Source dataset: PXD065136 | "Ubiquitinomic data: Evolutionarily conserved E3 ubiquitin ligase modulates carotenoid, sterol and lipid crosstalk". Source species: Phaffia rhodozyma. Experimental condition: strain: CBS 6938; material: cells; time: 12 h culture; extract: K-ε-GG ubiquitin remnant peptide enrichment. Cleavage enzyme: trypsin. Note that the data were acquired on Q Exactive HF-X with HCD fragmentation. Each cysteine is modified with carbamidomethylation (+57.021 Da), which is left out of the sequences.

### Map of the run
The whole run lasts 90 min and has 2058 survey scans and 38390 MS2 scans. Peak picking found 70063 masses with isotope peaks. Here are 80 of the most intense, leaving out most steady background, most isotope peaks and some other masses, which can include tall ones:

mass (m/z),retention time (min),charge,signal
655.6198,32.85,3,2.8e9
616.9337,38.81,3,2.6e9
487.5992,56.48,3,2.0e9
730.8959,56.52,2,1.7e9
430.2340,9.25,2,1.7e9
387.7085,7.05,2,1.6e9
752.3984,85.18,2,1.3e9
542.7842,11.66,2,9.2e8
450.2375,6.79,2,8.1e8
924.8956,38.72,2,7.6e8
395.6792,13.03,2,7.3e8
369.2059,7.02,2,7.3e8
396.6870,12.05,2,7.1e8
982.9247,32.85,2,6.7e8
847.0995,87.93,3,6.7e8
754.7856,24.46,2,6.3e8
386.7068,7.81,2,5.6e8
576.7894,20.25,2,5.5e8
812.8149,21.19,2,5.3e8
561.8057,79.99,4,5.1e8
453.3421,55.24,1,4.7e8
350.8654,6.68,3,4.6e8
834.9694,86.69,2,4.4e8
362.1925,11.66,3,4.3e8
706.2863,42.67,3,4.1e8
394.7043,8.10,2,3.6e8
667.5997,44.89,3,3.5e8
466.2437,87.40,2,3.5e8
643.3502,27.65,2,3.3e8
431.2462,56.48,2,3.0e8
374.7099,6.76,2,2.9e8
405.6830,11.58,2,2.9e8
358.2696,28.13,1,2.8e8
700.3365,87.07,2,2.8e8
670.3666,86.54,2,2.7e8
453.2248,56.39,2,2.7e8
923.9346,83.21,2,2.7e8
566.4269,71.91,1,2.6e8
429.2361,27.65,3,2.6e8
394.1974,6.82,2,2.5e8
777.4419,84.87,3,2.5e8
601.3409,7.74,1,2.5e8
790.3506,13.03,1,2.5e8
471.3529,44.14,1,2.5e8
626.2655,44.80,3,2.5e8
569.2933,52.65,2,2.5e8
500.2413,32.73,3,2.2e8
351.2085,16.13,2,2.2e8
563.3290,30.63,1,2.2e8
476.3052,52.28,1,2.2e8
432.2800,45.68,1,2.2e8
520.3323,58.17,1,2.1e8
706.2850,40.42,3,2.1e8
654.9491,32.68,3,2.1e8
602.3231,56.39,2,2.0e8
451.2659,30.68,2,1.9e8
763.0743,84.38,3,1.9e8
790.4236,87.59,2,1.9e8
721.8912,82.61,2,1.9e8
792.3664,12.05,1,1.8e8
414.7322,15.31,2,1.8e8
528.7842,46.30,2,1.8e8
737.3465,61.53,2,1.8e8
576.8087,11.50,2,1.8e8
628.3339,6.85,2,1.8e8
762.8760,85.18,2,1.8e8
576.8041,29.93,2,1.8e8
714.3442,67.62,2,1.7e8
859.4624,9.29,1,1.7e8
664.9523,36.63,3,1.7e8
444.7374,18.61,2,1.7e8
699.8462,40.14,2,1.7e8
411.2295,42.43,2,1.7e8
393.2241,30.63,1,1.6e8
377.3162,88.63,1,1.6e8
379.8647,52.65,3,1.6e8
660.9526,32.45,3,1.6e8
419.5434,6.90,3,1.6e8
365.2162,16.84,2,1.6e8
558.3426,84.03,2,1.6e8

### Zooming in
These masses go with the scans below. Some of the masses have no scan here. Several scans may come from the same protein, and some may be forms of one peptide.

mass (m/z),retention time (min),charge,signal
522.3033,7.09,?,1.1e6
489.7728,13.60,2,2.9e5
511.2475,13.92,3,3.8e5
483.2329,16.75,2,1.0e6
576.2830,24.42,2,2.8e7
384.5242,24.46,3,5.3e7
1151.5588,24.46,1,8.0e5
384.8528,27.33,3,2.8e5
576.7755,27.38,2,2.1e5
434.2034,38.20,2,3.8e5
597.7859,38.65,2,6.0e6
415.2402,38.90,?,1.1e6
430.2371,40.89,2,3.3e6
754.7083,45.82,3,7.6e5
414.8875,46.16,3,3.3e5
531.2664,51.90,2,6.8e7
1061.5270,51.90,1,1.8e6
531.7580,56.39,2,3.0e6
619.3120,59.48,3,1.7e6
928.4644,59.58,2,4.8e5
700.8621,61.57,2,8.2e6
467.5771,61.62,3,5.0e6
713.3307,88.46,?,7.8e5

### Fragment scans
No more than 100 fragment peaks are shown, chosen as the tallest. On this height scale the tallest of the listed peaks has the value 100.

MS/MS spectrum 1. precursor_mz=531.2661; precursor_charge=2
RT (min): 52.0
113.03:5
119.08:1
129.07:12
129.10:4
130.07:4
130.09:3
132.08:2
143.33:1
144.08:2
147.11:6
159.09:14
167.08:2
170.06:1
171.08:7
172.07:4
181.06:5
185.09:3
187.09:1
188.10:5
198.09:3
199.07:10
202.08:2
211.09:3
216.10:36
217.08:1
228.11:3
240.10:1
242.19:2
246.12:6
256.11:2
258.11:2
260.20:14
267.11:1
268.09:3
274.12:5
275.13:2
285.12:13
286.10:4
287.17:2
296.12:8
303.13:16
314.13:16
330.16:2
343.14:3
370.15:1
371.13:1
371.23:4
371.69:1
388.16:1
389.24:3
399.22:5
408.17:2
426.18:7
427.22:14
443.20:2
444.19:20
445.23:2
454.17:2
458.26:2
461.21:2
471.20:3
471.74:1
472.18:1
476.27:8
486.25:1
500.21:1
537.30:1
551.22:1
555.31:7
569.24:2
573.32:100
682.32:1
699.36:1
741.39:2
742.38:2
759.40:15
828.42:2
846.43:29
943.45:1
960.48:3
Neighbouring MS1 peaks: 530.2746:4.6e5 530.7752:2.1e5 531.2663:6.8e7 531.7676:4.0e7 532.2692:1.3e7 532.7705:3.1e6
Peak annotations: 147.11: y_1 +K, 260.20: y_2 +L, 389.24: y_3 +E, 476.27: y_4 +S, 573.32: y_5 +P, 287.17: y_5(2+), 759.40: y_6 +W, 846.43: y_7 +S, 960.48: y_8 +N, 216.10: b_2 +TN, 303.13: b_3 +S, 129.10: y_1-18, 130.09: y_1-17, 242.19: y_2-18, 371.23: y_3-18, 458.26: y_4-18, 555.31: y_5-18, 741.39: y_6-18, 742.38: y_6-17, 371.69: y_6-17(2+), 828.42: y_7-18, 943.45: y_8-17, 471.74: y_8-18(2+), 198.09: b_2-18, 199.07: b_2-17, 285.12: b_3-18, 286.10: b_3-17, 471.20: b_4-18, 472.18: b_4-17, 569.24: b_5-17, 188.10: a_2, 275.13: a_3, 167.08: int. PS-18, 185.09: int. PS, 202.08: int. NS, 217.08: int. SE, 246.12: int. SW-28, 256.11: int. SW-18, 274.12: int. SW, 296.12: int. PSE-18, 314.13: int. PSE, 330.16: int. SEL, 370.15: int. NSW-18, 388.16: int. NSW, 427.22: int. PSEL, 500.21: int. WPSE, 159.09: W immonium
Peptide: TNSWPSELK (high)
Protein: Aconitate hydratase, mitochondrial (A0A0F7SWH2, Phaffia rhodozyma)

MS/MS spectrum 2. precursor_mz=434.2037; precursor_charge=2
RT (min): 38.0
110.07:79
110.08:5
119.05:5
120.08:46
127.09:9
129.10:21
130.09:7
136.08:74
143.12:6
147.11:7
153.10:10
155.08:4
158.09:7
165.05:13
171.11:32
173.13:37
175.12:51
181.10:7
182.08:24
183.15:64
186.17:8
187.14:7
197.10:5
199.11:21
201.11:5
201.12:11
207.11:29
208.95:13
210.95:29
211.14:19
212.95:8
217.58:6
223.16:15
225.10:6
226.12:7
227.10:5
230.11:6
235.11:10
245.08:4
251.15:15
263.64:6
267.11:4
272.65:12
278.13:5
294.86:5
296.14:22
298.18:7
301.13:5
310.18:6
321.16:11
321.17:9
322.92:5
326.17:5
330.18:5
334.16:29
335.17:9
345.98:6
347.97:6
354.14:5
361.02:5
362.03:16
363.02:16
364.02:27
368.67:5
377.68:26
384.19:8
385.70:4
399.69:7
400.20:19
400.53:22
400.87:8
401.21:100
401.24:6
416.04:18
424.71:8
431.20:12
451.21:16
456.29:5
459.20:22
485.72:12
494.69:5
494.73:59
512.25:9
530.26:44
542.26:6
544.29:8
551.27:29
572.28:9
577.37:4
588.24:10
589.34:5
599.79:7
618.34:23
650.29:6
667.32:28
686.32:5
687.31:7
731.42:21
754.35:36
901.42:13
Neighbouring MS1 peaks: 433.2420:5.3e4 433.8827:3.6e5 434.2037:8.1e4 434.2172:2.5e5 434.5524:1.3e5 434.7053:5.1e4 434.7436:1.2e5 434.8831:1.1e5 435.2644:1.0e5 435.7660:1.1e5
Peak annotations: none made
Peptide: unassigned

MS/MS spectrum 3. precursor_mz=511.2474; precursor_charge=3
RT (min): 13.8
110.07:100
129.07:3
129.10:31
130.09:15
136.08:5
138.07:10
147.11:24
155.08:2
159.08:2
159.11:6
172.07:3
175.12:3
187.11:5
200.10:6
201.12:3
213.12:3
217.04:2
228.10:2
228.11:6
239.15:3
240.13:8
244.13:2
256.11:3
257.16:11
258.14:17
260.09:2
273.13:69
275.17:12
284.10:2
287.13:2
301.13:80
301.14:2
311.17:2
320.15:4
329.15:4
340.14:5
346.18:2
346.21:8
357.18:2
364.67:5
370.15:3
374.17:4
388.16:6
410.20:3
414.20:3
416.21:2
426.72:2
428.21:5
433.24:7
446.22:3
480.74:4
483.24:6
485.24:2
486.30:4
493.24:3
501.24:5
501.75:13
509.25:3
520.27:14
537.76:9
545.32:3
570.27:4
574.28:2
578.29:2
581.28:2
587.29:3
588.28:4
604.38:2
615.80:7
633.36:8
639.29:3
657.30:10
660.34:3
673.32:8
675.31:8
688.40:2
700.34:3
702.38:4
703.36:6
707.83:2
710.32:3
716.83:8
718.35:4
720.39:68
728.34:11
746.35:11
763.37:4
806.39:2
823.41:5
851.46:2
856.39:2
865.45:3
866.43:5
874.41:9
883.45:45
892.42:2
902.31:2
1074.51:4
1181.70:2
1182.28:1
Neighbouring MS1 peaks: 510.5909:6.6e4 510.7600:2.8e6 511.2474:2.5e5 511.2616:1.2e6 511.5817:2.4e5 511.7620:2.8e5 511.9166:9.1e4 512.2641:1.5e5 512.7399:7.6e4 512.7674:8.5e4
Peak annotations: 175.12: y_1 +R, 545.32: y_3 +QK[GG], 660.34: y_4 +D, 823.41: y_5 +Y, 480.74: y_6(2+) +H, 509.25: y_7(2+) +G, 1074.51: y_8 +G, 537.76: y_8(2+), 587.29: y_9(2+) +V, 615.80: y_10(2+) +G, 673.32: y_11(2+) +D, 716.83: y_12(2+) +S, 187.11: b_2 +VS, 806.39: y_5-17, 578.29: y_9-18(2+), 707.83: y_12-18(2+), 159.11: a_2, 260.09: int. SDG, 110.07: H immonium, 136.08: Y immonium
Peptide: VSDGVGGHYDQK[GG]R (high)
Protein: Rhodopsin, retinal binding site (A0A0F7SJJ9, Phaffia rhodozyma)
Likely interfering peptide: HYSISSAQK (2+), giving 147.11: y_1, 275.17: y_2, 301.13: b_2, 346.21: y_3, 388.16: b_3, 433.24: y_4, 501.24: b_4, 520.27: y_5, 588.28: b_5, 633.36: y_6, 675.31: b_6, 720.39: y_7, 746.35: b_7, 874.41: b_8, 883.45: y_8

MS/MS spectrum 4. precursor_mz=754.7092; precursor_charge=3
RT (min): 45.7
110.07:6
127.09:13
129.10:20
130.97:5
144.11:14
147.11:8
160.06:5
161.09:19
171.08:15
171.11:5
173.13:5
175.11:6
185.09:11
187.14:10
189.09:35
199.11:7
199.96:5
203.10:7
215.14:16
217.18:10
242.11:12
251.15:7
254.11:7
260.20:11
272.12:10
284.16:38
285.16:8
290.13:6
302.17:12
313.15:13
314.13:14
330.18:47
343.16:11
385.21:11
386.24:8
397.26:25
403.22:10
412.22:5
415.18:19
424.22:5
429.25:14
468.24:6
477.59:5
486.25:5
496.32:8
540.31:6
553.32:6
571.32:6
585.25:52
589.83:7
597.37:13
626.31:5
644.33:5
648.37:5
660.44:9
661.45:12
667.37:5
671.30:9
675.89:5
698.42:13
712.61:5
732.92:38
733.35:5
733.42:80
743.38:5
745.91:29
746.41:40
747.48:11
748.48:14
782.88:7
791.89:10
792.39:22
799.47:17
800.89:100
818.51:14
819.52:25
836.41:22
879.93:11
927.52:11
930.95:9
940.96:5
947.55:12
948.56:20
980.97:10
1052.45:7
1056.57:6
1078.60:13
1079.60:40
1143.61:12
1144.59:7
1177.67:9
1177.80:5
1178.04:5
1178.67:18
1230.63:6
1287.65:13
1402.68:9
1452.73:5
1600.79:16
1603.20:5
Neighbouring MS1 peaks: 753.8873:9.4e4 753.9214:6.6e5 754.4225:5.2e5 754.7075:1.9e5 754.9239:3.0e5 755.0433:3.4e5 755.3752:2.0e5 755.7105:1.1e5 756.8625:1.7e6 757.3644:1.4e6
Peak annotations: 147.11: y_1 +K, 260.20: y_2 +L, 397.26: y_3 +H, 496.32: y_4 +V, 597.37: y_5 +T, 698.42: y_6 +T, 799.47: y_7 +T, 927.52: y_8 +Q, 1056.57: y_9 +E, 1143.61: y_10 +S, 1230.63: y_11 +S, 1287.65: y_12 +G, 644.33: y_12(2+), 1402.68: y_13 +D, 1600.79: y_15 +PT, 800.89: y_15(2+), 836.41: y_16(2+) +A, 879.93: y_17(2+) +S, 980.97: y_19(2+) +TT, 189.09: b_2 +TS, 302.17: b_3 +I, 403.22: b_4 +T, 129.10: y_1-18, 791.89: y_15-18(2+), 171.08: b_2-18, 284.16: b_3-18, 385.21: b_4-18, 486.25: b_5-18, 161.09: a_2, 272.12: int. TTS-18, 290.13: int. TTS, 314.13: int. PTD, 110.07: H immonium
Peptide: TSITTSAPTDGSSEQTTTVHLK (high)
Protein: 20S-pre-rRNA D-site endonuclease NOB1 (A0A0F7SK01, Phaffia rhodozyma)

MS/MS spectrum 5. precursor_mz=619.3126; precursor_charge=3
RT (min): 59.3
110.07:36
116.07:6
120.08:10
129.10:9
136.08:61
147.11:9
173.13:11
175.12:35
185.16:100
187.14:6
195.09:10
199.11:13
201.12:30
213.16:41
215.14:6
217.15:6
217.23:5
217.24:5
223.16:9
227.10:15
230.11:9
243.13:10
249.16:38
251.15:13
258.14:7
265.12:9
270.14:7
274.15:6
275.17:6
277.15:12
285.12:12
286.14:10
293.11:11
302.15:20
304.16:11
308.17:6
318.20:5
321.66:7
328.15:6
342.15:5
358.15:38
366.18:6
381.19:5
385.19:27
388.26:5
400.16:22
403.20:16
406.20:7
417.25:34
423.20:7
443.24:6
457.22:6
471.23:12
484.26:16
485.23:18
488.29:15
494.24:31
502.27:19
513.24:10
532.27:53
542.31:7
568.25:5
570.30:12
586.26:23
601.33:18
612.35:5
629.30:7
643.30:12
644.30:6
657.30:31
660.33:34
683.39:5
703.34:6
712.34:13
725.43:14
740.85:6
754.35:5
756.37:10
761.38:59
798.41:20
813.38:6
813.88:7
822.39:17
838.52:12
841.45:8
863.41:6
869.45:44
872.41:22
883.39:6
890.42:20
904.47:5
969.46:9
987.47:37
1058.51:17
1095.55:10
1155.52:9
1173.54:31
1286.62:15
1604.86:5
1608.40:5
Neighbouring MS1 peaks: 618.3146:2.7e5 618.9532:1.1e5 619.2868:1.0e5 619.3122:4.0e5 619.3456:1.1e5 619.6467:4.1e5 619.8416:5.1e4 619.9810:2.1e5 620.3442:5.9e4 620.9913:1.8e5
Peak annotations: 175.12: y_1 +R, 304.16: y_2 +E, 417.25: y_3 +I, 532.27: y_4 +D, 660.33: y_5 +Q, 761.38: y_6 +T, 381.19: y_6(2+), 890.42: y_7 +E, 987.47: y_8 +P, 494.24: y_8(2+), 1058.51: y_9 +A, 1173.54: y_10 +D, 1286.62: y_11 +L, 712.34: y_12(2+) +H, 740.85: y_13(2+) +G, 822.39: y_14(2+) +Y, 213.16: b_2 +IV, 570.30: b_5 +YGH, 683.39: b_6 +L, 798.41: b_7 +D, 869.45: b_8 +A, 1095.55: b_10 +PE, 643.30: y_5-17, 321.66: y_5-18(2+), 872.41: y_7-18, 969.46: y_8-18, 485.23: y_8-18(2+), 1155.52: y_10-18, 703.34: y_12-18(2+), 813.38: y_14-18(2+), 813.88: y_14-17(2+), 863.41: y_15-17(2+), 185.16: a_2, 542.31: a_5, 841.45: a_8, 195.09: int. GH, 199.11: int. PE-28, 215.14: int. IE-28, 223.16: int. HL-28, 227.10: int. PE, 230.11: int. TQ, 243.13: int. IE, 251.15: int. HL, 308.17: int. GHL, 328.15: int. PET, 358.15: int. YGH, 366.18: int. HLD, 423.20: int. GHLD, 457.22: int. VYGH, 471.23: int. YGHL, 110.07: H immonium, 136.08: Y immonium
Peptide: IVYGHLDAPETQDIER (high)
Protein: Aconitate hydratase, mitochondrial (A0A0F7SWH2, Phaffia rhodozyma)

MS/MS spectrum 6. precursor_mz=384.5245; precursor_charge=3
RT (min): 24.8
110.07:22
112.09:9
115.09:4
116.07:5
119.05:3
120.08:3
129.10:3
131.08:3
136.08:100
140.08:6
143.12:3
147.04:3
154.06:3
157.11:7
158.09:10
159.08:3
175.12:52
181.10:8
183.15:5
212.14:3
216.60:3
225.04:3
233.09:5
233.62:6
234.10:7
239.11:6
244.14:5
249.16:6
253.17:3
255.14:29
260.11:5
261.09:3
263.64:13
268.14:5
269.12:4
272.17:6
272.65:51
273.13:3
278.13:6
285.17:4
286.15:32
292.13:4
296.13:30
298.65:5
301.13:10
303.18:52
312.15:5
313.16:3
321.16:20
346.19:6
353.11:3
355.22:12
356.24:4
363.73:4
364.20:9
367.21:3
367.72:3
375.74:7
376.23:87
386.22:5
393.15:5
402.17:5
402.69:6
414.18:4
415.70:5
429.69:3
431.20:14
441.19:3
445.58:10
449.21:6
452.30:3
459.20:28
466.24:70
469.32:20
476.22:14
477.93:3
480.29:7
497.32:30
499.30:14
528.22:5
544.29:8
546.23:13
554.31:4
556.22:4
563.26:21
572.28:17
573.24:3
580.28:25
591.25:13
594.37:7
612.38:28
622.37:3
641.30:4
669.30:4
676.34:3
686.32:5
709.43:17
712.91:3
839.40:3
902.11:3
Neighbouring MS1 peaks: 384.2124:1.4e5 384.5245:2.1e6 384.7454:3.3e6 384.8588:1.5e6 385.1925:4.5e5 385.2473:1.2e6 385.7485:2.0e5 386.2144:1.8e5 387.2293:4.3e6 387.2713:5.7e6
Peak annotations: 175.12: y_1 +R, 303.18: y_2 +Q, 466.24: y_3 +Y, 233.62: y_3(2+), 580.28: y_4 +N, 159.08: b_2 +GT, 296.13: b_3 +H, 459.20: b_4 +Y, 572.28: b_5 +I, 686.32: b_6 +N, 157.11: y_1-18, 158.09: y_1-17, 285.17: y_2-18, 286.15: y_2-17, 449.21: y_3-17, 563.26: y_4-17, 676.34: y_5-17, 839.40: y_6-17, 278.13: b_3-18, 441.19: b_4-18, 669.30: b_6-17, 131.08: a_2, 268.14: a_3, 431.20: a_4, 544.29: a_5, 239.11: int. TH, 273.13: int. HY-28, 292.13: int. YQ, 301.13: int. HY, 402.17: int. THY, 110.07: H immonium, 112.09: R-17 immonium, 136.08: Y immonium
Peptide: GTHYINYQR (high)
Protein: Aconitate hydratase, mitochondrial (A0A0F7SWH2, Phaffia rhodozyma)

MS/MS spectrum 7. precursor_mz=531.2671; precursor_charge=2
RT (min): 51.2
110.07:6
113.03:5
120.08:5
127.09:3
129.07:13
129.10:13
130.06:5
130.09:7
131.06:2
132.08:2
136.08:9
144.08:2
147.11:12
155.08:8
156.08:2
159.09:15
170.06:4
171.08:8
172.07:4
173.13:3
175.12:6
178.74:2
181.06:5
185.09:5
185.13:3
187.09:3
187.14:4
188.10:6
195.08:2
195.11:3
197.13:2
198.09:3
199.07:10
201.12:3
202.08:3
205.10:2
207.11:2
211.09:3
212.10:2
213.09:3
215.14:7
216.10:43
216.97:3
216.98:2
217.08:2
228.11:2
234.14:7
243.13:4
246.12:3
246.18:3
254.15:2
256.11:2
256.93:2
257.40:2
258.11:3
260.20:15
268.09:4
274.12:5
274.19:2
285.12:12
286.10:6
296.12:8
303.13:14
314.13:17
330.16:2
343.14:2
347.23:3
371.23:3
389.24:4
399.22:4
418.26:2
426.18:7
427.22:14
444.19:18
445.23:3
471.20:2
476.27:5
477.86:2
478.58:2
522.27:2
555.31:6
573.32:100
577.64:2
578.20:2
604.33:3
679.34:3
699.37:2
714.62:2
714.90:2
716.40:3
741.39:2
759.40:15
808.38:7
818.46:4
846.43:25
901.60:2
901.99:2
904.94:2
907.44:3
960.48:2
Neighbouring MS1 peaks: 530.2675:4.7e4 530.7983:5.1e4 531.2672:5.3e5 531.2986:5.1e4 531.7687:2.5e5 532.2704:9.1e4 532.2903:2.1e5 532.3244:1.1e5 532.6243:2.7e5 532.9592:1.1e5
The same precursor as scan 1. Recurring here: scan 1's y_1, y_2, y_3, y_4, y_5, y_6, y_7 and y_8.
Peak annotations: 147.11: y_1 +K, 260.20: y_2 +L, 389.24: y_3 +E, 476.27: y_4 +S, 573.32: y_5 +P, 759.40: y_6 +W, 846.43: y_7 +S, 960.48: y_8 +N, 216.10: b_2 +TN, 303.13: b_3 +S, 129.10: y_1-18, 130.09: y_1-17, 371.23: y_3-18, 555.31: y_5-18, 741.39: y_6-18, 198.09: b_2-18, 199.07: b_2-17, 285.12: b_3-18, 286.10: b_3-17, 471.20: b_4-18, 188.10: a_2, 185.09: int. PS, 202.08: int. NS, 215.14: int. EL-28, 217.08: int. SE, 243.13: int. EL, 246.12: int. SW-28, 256.11: int. SW-18, 274.12: int. SW, 296.12: int. PSE-18, 314.13: int. PSE, 330.16: int. SEL, 427.22: int. PSEL, 159.09: W immonium
Peptide: TNSWPSELK (high)
Protein: Aconitate hydratase, mitochondrial (A0A0F7SWH2, Phaffia rhodozyma)

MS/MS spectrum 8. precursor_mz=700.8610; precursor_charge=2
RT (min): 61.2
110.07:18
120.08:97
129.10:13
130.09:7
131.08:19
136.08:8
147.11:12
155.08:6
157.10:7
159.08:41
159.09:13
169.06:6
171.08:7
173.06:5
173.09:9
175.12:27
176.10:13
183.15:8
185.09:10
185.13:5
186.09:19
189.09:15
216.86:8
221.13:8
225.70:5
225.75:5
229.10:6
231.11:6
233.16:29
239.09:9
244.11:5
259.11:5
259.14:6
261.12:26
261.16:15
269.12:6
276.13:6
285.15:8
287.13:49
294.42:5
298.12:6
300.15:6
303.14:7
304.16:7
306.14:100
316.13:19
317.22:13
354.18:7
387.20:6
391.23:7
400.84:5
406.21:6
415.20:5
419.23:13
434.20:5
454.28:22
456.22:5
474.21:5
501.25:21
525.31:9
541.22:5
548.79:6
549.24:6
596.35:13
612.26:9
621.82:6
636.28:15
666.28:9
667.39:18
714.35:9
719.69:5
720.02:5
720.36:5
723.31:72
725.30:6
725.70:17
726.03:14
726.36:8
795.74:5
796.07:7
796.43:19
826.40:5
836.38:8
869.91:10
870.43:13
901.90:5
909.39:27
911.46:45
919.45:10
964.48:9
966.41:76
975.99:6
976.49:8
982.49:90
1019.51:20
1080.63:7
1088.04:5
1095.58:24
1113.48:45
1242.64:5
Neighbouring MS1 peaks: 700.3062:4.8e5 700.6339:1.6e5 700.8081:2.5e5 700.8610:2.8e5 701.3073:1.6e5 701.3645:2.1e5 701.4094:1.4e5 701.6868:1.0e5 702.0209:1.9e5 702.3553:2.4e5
Peak annotations: 147.11: y_1 +K, 317.22: y_3 +GL, 454.28: y_4 +H, 525.31: y_5 +A, 596.35: y_6 +A, 667.39: y_7 +A, 796.43: y_8 +E, 911.46: y_9 +D, 982.49: y_10 +A, 1095.58: y_11 +I, 1242.64: y_12 +F, 621.82: y_12(2+), 159.08: b_2 +SA, 306.14: b_3 +F, 419.23: b_4 +I, 129.10: y_1-18, 130.09: y_1-17, 964.48: y_10-18, 131.08: a_2, 391.23: a_4, 300.15: int. IAD, 110.07: H immonium, 120.08: F immonium
Peptide: SAFIADEAAAHGLK (high)
Protein: Aconitate hydratase, mitochondrial (A0A0F7SWH2, Phaffia rhodozyma)

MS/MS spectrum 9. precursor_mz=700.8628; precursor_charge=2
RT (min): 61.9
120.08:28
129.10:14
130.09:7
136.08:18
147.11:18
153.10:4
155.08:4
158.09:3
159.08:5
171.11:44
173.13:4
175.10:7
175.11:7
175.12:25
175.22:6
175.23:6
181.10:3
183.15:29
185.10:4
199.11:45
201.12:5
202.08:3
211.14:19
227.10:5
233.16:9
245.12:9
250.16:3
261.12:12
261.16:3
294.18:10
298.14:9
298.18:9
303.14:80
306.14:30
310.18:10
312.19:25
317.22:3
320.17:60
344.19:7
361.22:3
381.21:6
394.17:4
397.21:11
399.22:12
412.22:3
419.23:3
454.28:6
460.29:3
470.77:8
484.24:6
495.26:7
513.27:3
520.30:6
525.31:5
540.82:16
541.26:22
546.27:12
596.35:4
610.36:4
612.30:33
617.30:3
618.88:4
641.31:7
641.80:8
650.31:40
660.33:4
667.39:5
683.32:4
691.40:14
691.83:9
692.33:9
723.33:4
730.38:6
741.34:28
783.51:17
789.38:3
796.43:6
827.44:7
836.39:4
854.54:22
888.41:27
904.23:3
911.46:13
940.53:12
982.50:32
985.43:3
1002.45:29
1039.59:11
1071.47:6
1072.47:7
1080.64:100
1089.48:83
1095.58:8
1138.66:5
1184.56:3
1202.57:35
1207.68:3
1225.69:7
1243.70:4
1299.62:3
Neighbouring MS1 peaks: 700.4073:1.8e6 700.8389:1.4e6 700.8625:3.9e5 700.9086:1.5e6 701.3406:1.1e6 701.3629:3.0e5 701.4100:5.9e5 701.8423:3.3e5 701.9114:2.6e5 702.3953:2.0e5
The same precursor as scan 8. Shared peaks include that scan's y_4, y_5, y_6, y_7, y_8, y_9, y_10 and y_11.
Peak annotations: 147.11: y_1 +K, 317.22: y_3 +GL, 454.28: y_4 +H, 525.31: y_5 +A, 596.35: y_6 +A, 667.39: y_7 +A, 796.43: y_8 +E, 911.46: y_9 +D, 982.50: y_10 +A, 1095.58: y_11 +I, 159.08: b_2 +SA, 306.14: b_3 +F, 419.23: b_4 +I, 129.10: y_1-18, 130.09: y_1-17, 120.08: F immonium
Peptide: SAFIADEAAAHGLK (fairly high)
Protein: Aconitate hydratase, mitochondrial (A0A0F7SWH2, Phaffia rhodozyma)
Likely interfering peptide: TPLSNFEAGSSYK (2+), giving 199.11: b_2, 310.18: y_2, 312.19: b_3, 397.21: y_3, 399.22: b_4, 484.24: y_4, 513.27: b_5, 541.26: y_5, 612.30: y_6, 660.33: b_6, 741.34: y_7, 789.38: b_7, 888.41: y_8, 1002.45: y_9, 1089.48: y_10, 1202.57: y_11, 1299.62: y_12

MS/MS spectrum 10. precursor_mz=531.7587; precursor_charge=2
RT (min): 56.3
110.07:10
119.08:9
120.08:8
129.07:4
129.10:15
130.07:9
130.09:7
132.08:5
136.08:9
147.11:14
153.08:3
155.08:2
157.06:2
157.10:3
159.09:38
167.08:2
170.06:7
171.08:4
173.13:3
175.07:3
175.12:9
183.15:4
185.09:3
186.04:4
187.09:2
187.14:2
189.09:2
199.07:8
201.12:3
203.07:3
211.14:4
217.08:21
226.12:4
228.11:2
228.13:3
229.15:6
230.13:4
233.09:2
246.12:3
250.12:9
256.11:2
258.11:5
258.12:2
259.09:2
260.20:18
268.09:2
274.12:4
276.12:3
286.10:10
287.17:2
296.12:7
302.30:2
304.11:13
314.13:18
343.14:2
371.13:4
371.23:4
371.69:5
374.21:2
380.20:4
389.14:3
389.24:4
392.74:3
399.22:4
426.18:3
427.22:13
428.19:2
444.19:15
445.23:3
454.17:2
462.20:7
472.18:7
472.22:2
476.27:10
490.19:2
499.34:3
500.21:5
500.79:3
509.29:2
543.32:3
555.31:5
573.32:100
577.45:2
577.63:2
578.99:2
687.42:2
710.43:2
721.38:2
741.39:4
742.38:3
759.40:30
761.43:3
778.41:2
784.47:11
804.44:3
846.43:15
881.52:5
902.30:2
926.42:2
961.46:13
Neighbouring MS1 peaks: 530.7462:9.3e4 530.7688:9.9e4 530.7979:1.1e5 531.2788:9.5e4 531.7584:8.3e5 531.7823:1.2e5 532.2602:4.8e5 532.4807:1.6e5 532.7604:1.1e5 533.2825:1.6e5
Against scan 7, the neutral mass is about 0.98 Da heavier. Recurring here: scan 7's y_1, y_2, y_3, y_4, y_5, y_6 and y_7. Moved by the same mass: that scan's b_2 to 217.08, b_3 to 304.11, y_8 to 961.46.
Peak annotations: 147.11: y_1 +K, 260.20: y_2 +L, 389.24: y_3 +E, 476.27: y_4 +S, 573.32: y_5 +P, 287.17: y_5(2+), 759.40: y_6 +W, 380.20: y_6(2+), 846.43: y_7 +S, 961.46: y_8 +N[Deamidated], 217.08: b_2 +TN[Deamidated], 304.11: b_3 +S, 490.19: b_4 +W, 129.10: y_1-18, 130.09: y_1-17, 371.23: y_3-18, 230.13: y_4-17(2+), 555.31: y_5-18, 741.39: y_6-18, 742.38: y_6-17, 371.69: y_6-17(2+), 199.07: b_2-18, 286.10: b_3-18, 472.18: b_4-18, 189.09: a_2, 276.12: a_3, 462.20: a_4, 157.10: int. PS-28, 167.08: int. PS-18, 175.07: int. N[Deamidated]S-28, 185.09: int. PS, 203.07: int. N[Deamidated]S, 246.12: int. SW-28, 256.11: int. SW-18, 274.12: int. SW, 296.12: int. PSE-18, 314.13: int. PSE, 371.13: int. N[Deamidated]SW-18, 389.14: int. N[Deamidated]SW, 427.22: int. PSEL, 500.21: int. WPSE, 159.09: W immonium
Peptide: TN[Deamidated]SWPSELK (high)
Protein: Aconitate hydratase, mitochondrial (A0A0F7SWH2, Phaffia rhodozyma)

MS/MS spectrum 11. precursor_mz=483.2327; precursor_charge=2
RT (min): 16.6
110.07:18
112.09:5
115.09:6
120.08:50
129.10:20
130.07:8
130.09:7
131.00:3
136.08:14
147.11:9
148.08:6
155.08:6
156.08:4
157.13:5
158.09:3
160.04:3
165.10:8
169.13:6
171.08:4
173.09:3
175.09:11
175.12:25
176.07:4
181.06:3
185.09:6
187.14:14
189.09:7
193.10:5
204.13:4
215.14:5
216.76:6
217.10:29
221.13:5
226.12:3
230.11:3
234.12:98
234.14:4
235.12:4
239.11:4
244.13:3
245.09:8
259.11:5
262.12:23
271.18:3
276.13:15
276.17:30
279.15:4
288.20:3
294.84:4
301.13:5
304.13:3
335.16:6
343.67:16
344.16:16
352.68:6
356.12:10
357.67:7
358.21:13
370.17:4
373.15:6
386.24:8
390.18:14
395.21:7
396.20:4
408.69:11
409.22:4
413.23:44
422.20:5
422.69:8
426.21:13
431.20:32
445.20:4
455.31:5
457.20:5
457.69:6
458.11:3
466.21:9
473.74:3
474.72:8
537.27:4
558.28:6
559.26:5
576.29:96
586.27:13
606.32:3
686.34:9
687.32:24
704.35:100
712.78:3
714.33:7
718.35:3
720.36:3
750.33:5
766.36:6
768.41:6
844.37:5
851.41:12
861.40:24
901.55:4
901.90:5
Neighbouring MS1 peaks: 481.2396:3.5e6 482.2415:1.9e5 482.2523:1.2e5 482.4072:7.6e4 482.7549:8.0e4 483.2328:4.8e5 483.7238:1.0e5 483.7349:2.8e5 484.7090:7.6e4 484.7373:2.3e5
Peak annotations: 175.12: y_1 +R, 276.17: y_2 +T, 413.23: y_3 +H, 576.29: y_4 +Y, 704.35: y_5 +Q, 352.68: y_5(2+), 851.41: y_6 +F, 426.21: y_6(2+), 262.12: b_2 +NF, 390.18: b_3 +Q, 158.09: y_1-17, 395.21: y_3-18, 396.20: y_3-17, 558.28: y_4-18, 559.26: y_4-17, 686.34: y_5-18, 687.32: y_5-17, 343.67: y_5-18(2+), 344.16: y_5-17(2+), 245.09: b_2-17, 373.15: b_3-17, 234.12: a_2, 474.72: precursor-17(2+), 239.11: int. HT, 276.13: int. FQ, 301.13: int. YH, 110.07: H immonium, 112.09: R-17 immonium, 120.08: F immonium, 136.08: Y immonium
Peptide: NFQYHTR (high)
Protein: 20S-pre-rRNA D-site endonuclease NOB1 (A0A0F7SK01, Phaffia rhodozyma)

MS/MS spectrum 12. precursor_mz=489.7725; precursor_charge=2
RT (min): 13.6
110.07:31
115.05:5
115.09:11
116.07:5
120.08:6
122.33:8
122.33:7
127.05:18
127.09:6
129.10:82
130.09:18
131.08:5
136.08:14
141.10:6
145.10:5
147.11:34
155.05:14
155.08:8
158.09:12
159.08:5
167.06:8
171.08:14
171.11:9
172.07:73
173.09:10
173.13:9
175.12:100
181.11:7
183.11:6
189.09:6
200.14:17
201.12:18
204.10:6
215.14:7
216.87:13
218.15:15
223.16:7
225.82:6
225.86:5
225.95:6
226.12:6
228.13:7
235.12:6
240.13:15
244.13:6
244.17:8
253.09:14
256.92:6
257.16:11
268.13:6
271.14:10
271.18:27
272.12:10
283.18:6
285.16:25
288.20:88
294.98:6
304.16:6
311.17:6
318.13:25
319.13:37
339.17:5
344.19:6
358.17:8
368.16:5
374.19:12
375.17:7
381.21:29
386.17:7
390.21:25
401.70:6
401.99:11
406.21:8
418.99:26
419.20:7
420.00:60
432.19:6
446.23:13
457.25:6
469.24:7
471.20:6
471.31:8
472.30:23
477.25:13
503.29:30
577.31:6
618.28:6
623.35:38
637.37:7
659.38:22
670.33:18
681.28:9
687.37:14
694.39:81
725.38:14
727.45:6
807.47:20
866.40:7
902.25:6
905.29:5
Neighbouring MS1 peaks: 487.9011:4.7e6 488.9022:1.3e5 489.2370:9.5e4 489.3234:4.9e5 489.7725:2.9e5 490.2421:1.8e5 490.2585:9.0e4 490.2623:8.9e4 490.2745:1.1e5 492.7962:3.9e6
Peak annotations: 147.11: y_1 +K, 218.15: y_2 +A, 381.21: y_3 +Y, 623.35: y_4 +K[GG], 694.39: y_5 +A, 807.47: y_6 +I, 172.07: b_2 +GN, 285.16: b_3 +I, 129.10: y_1-18, 130.09: y_1-17, 200.14: y_2-18, 201.12: y_2-17, 155.05: b_2-17, 268.13: b_3-17, 339.17: b_4-17, 257.16: a_3, 477.25: int. AK[GG]Y, 136.08: Y immonium
Peptide: GNIAK[GG]YAK (high)
Protein: Aconitate hydratase, mitochondrial (A0A0F7SWH2, Phaffia rhodozyma)

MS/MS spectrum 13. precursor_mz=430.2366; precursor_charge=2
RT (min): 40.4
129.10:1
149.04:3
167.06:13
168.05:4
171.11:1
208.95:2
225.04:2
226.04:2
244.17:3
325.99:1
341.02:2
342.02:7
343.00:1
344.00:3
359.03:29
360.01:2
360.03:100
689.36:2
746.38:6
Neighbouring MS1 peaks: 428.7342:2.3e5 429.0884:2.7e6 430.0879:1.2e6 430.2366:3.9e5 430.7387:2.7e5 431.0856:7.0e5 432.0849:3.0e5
Peak annotations: 244.17: y_2 +PK, 689.36: y_6, 746.38: y_7 +G, 171.11: b_2 +IG, 129.10: y_1-18
Peptide: IGGWTTPK (fairly high)
Protein: Aconitate hydratase, mitochondrial (A0A0F7SWH2, Phaffia rhodozyma)

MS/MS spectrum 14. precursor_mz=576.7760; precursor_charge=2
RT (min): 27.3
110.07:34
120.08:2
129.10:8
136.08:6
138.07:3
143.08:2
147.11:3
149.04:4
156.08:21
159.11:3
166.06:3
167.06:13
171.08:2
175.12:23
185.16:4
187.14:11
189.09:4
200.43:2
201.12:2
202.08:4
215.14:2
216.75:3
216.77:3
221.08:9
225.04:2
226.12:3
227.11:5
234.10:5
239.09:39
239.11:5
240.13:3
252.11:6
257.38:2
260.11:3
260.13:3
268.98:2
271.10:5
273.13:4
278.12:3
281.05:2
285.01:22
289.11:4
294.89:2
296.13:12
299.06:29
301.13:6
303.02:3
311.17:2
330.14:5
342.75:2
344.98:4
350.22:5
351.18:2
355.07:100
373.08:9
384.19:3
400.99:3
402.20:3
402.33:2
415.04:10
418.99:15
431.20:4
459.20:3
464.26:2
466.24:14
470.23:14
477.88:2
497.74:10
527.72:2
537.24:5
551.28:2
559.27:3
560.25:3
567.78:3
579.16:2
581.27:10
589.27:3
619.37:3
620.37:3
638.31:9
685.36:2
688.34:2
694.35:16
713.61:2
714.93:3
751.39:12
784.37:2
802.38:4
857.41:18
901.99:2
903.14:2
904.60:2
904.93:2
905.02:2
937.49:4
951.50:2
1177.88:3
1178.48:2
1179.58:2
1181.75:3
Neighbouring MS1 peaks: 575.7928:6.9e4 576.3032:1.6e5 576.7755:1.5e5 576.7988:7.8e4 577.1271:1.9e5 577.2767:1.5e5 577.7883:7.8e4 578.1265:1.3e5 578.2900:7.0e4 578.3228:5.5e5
Compared with scan 6, the neutral mass is about 0.99 Da heavier. Recurring here: that scan's b_3, b_4, y_1 and y_3. Moved by the same mass: scan 6's y_4 to 581.27.
Peak annotations: 175.12: y_1 +R, 466.24: y_3 +YQ, 581.27: y_4 +N[Deamidated], 694.35: y_5 +I, 857.41: y_6 +Y, 497.74: y_7(2+) +H, 296.13: b_3 +GTH, 459.20: b_4 +Y, 278.12: b_3-18, 431.20: a_4, 110.07: H immonium, 136.08: Y immonium
Peptide: GTHYIN[Deamidated]YQR (high)
Protein: Aconitate hydratase, mitochondrial (A0A0F7SWH2, Phaffia rhodozyma)

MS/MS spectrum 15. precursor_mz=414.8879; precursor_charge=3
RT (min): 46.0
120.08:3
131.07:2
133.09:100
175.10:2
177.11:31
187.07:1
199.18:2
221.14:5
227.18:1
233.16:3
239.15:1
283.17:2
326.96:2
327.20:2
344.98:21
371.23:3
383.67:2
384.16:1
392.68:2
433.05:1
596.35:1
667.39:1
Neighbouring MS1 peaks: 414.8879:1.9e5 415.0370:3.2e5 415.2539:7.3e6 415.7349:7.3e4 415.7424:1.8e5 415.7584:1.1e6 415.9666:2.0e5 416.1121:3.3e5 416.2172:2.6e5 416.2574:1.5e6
Peak annotations: 596.35: y_6, 667.39: y_7 +A, 233.16: a_2, 120.08: F immonium
Peptide: FIADEAAAHGLK (low)
Protein: Aconitate hydratase, mitochondrial (A0A0F7SWH2, Phaffia rhodozyma), if the peptide is right

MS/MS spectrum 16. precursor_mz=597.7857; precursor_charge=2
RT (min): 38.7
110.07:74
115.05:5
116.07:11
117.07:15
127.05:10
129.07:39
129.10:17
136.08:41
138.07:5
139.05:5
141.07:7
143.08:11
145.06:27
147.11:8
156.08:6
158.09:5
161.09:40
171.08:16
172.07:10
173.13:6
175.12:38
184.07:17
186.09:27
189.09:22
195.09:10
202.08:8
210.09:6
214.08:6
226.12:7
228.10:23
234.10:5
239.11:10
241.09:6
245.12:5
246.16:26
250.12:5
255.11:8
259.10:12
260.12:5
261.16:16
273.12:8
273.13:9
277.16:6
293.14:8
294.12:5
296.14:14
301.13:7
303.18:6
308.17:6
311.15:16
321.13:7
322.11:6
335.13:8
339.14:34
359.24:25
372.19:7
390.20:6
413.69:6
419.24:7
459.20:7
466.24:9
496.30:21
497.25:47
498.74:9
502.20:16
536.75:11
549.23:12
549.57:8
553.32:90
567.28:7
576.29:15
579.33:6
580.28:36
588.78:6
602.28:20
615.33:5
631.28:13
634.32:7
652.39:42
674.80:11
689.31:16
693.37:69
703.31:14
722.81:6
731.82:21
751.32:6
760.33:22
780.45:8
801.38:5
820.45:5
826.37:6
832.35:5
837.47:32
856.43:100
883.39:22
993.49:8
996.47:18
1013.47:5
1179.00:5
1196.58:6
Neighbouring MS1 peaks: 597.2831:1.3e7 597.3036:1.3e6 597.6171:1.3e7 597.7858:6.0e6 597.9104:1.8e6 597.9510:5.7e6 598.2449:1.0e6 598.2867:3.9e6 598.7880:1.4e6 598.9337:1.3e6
Relative to scan 6, the neutral mass is about 43.01 Da heavier. Shared peaks include that scan's y_1, y_2, y_3 and y_4. Shifted by that mass: scan 6's b_2 to 202.08, b_3 to 339.14, b_4 to 502.20.
Peak annotations: 175.12: y_1 +R, 303.18: y_2 +Q, 466.24: y_3 +Y, 580.28: y_4 +N, 693.37: y_5 +I, 856.43: y_6 +Y, 993.49: y_7 +H, 497.25: y_7(2+), 202.08: b_2 +[Carbamyl]-GT, 339.14: b_3 +H, 502.20: b_4 +Y, 158.09: y_1-17, 184.07: b_2-18, 321.13: b_3-18, 311.15: a_3, 588.78: precursor-18(2+), 110.07: H immonium, 136.08: Y immonium
Peptide: [Carbamyl]-GTHYINYQR (fairly high)
Protein: Aconitate hydratase, mitochondrial (A0A0F7SWH2, Phaffia rhodozyma)

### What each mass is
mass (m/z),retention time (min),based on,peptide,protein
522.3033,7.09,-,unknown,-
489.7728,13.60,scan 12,GNIAK[GG]YAK,"Aconitate hydratase, mitochondrial (A0A0F7SWH2)"
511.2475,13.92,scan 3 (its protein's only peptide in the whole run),VSDGVGGHYDQK[GG]R,"Rhodopsin, retinal binding site (A0A0F7SJJ9) (rests on one peptide)"
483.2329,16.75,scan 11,NFQYHTR,20S-pre-rRNA D-site endonuclease NOB1 (A0A0F7SK01)
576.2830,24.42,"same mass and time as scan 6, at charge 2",GTHYINYQR,"Aconitate hydratase, mitochondrial (A0A0F7SWH2)"
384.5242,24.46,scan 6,GTHYINYQR,"Aconitate hydratase, mitochondrial (A0A0F7SWH2)"
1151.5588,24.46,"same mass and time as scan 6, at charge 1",GTHYINYQR,"Aconitate hydratase, mitochondrial (A0A0F7SWH2)"
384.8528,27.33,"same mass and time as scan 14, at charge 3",GTHYIN[Deamidated]YQR,"Aconitate hydratase, mitochondrial (A0A0F7SWH2)"
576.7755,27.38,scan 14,GTHYIN[Deamidated]YQR,"Aconitate hydratase, mitochondrial (A0A0F7SWH2)"
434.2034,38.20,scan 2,unknown,-
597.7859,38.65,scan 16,[Carbamyl]-GTHYINYQR,"Aconitate hydratase, mitochondrial (A0A0F7SWH2)"
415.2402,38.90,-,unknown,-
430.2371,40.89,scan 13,IGGWTTPK,"Aconitate hydratase, mitochondrial (A0A0F7SWH2)"
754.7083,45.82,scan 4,TSITTSAPTDGSSEQTTTVHLK,20S-pre-rRNA D-site endonuclease NOB1 (A0A0F7SK01)
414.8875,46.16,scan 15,FIADEAAAHGLK (uncertain),"Aconitate hydratase, mitochondrial (A0A0F7SWH2), if the peptide is right"
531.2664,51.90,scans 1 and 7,TNSWPSELK,"Aconitate hydratase, mitochondrial (A0A0F7SWH2)"
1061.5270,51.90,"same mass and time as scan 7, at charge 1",TNSWPSELK,"Aconitate hydratase, mitochondrial (A0A0F7SWH2)"
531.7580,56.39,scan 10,TN[Deamidated]SWPSELK,"Aconitate hydratase, mitochondrial (A0A0F7SWH2)"
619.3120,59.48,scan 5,IVYGHLDAPETQDIER,"Aconitate hydratase, mitochondrial (A0A0F7SWH2)"
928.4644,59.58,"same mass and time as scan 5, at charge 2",IVYGHLDAPETQDIER,"Aconitate hydratase, mitochondrial (A0A0F7SWH2)"
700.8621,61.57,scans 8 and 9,SAFIADEAAAHGLK,"Aconitate hydratase, mitochondrial (A0A0F7SWH2)"
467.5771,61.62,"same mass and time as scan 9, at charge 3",SAFIADEAAAHGLK,"Aconitate hydratase, mitochondrial (A0A0F7SWH2)"
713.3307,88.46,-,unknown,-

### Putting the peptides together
- Scans 1, 5, 6, 7, 8, 9, 10, 12, 13, 14 and 16: 6 peptides of Aconitate hydratase, mitochondrial (A0A0F7SWH2, Phaffia rhodozyma). These scans cover residues 38-46, 68-83, 237-244, 312-319, 369-377 and 395-408 of its 782 residues. Scan 15 may belong here too.
- Scans 4 and 11: 2 peptides of 20S-pre-rRNA D-site endonuclease NOB1 (A0A0F7SK01, Phaffia rhodozyma). These scans cover residues 445-466 and 468-474 of its 590 residues.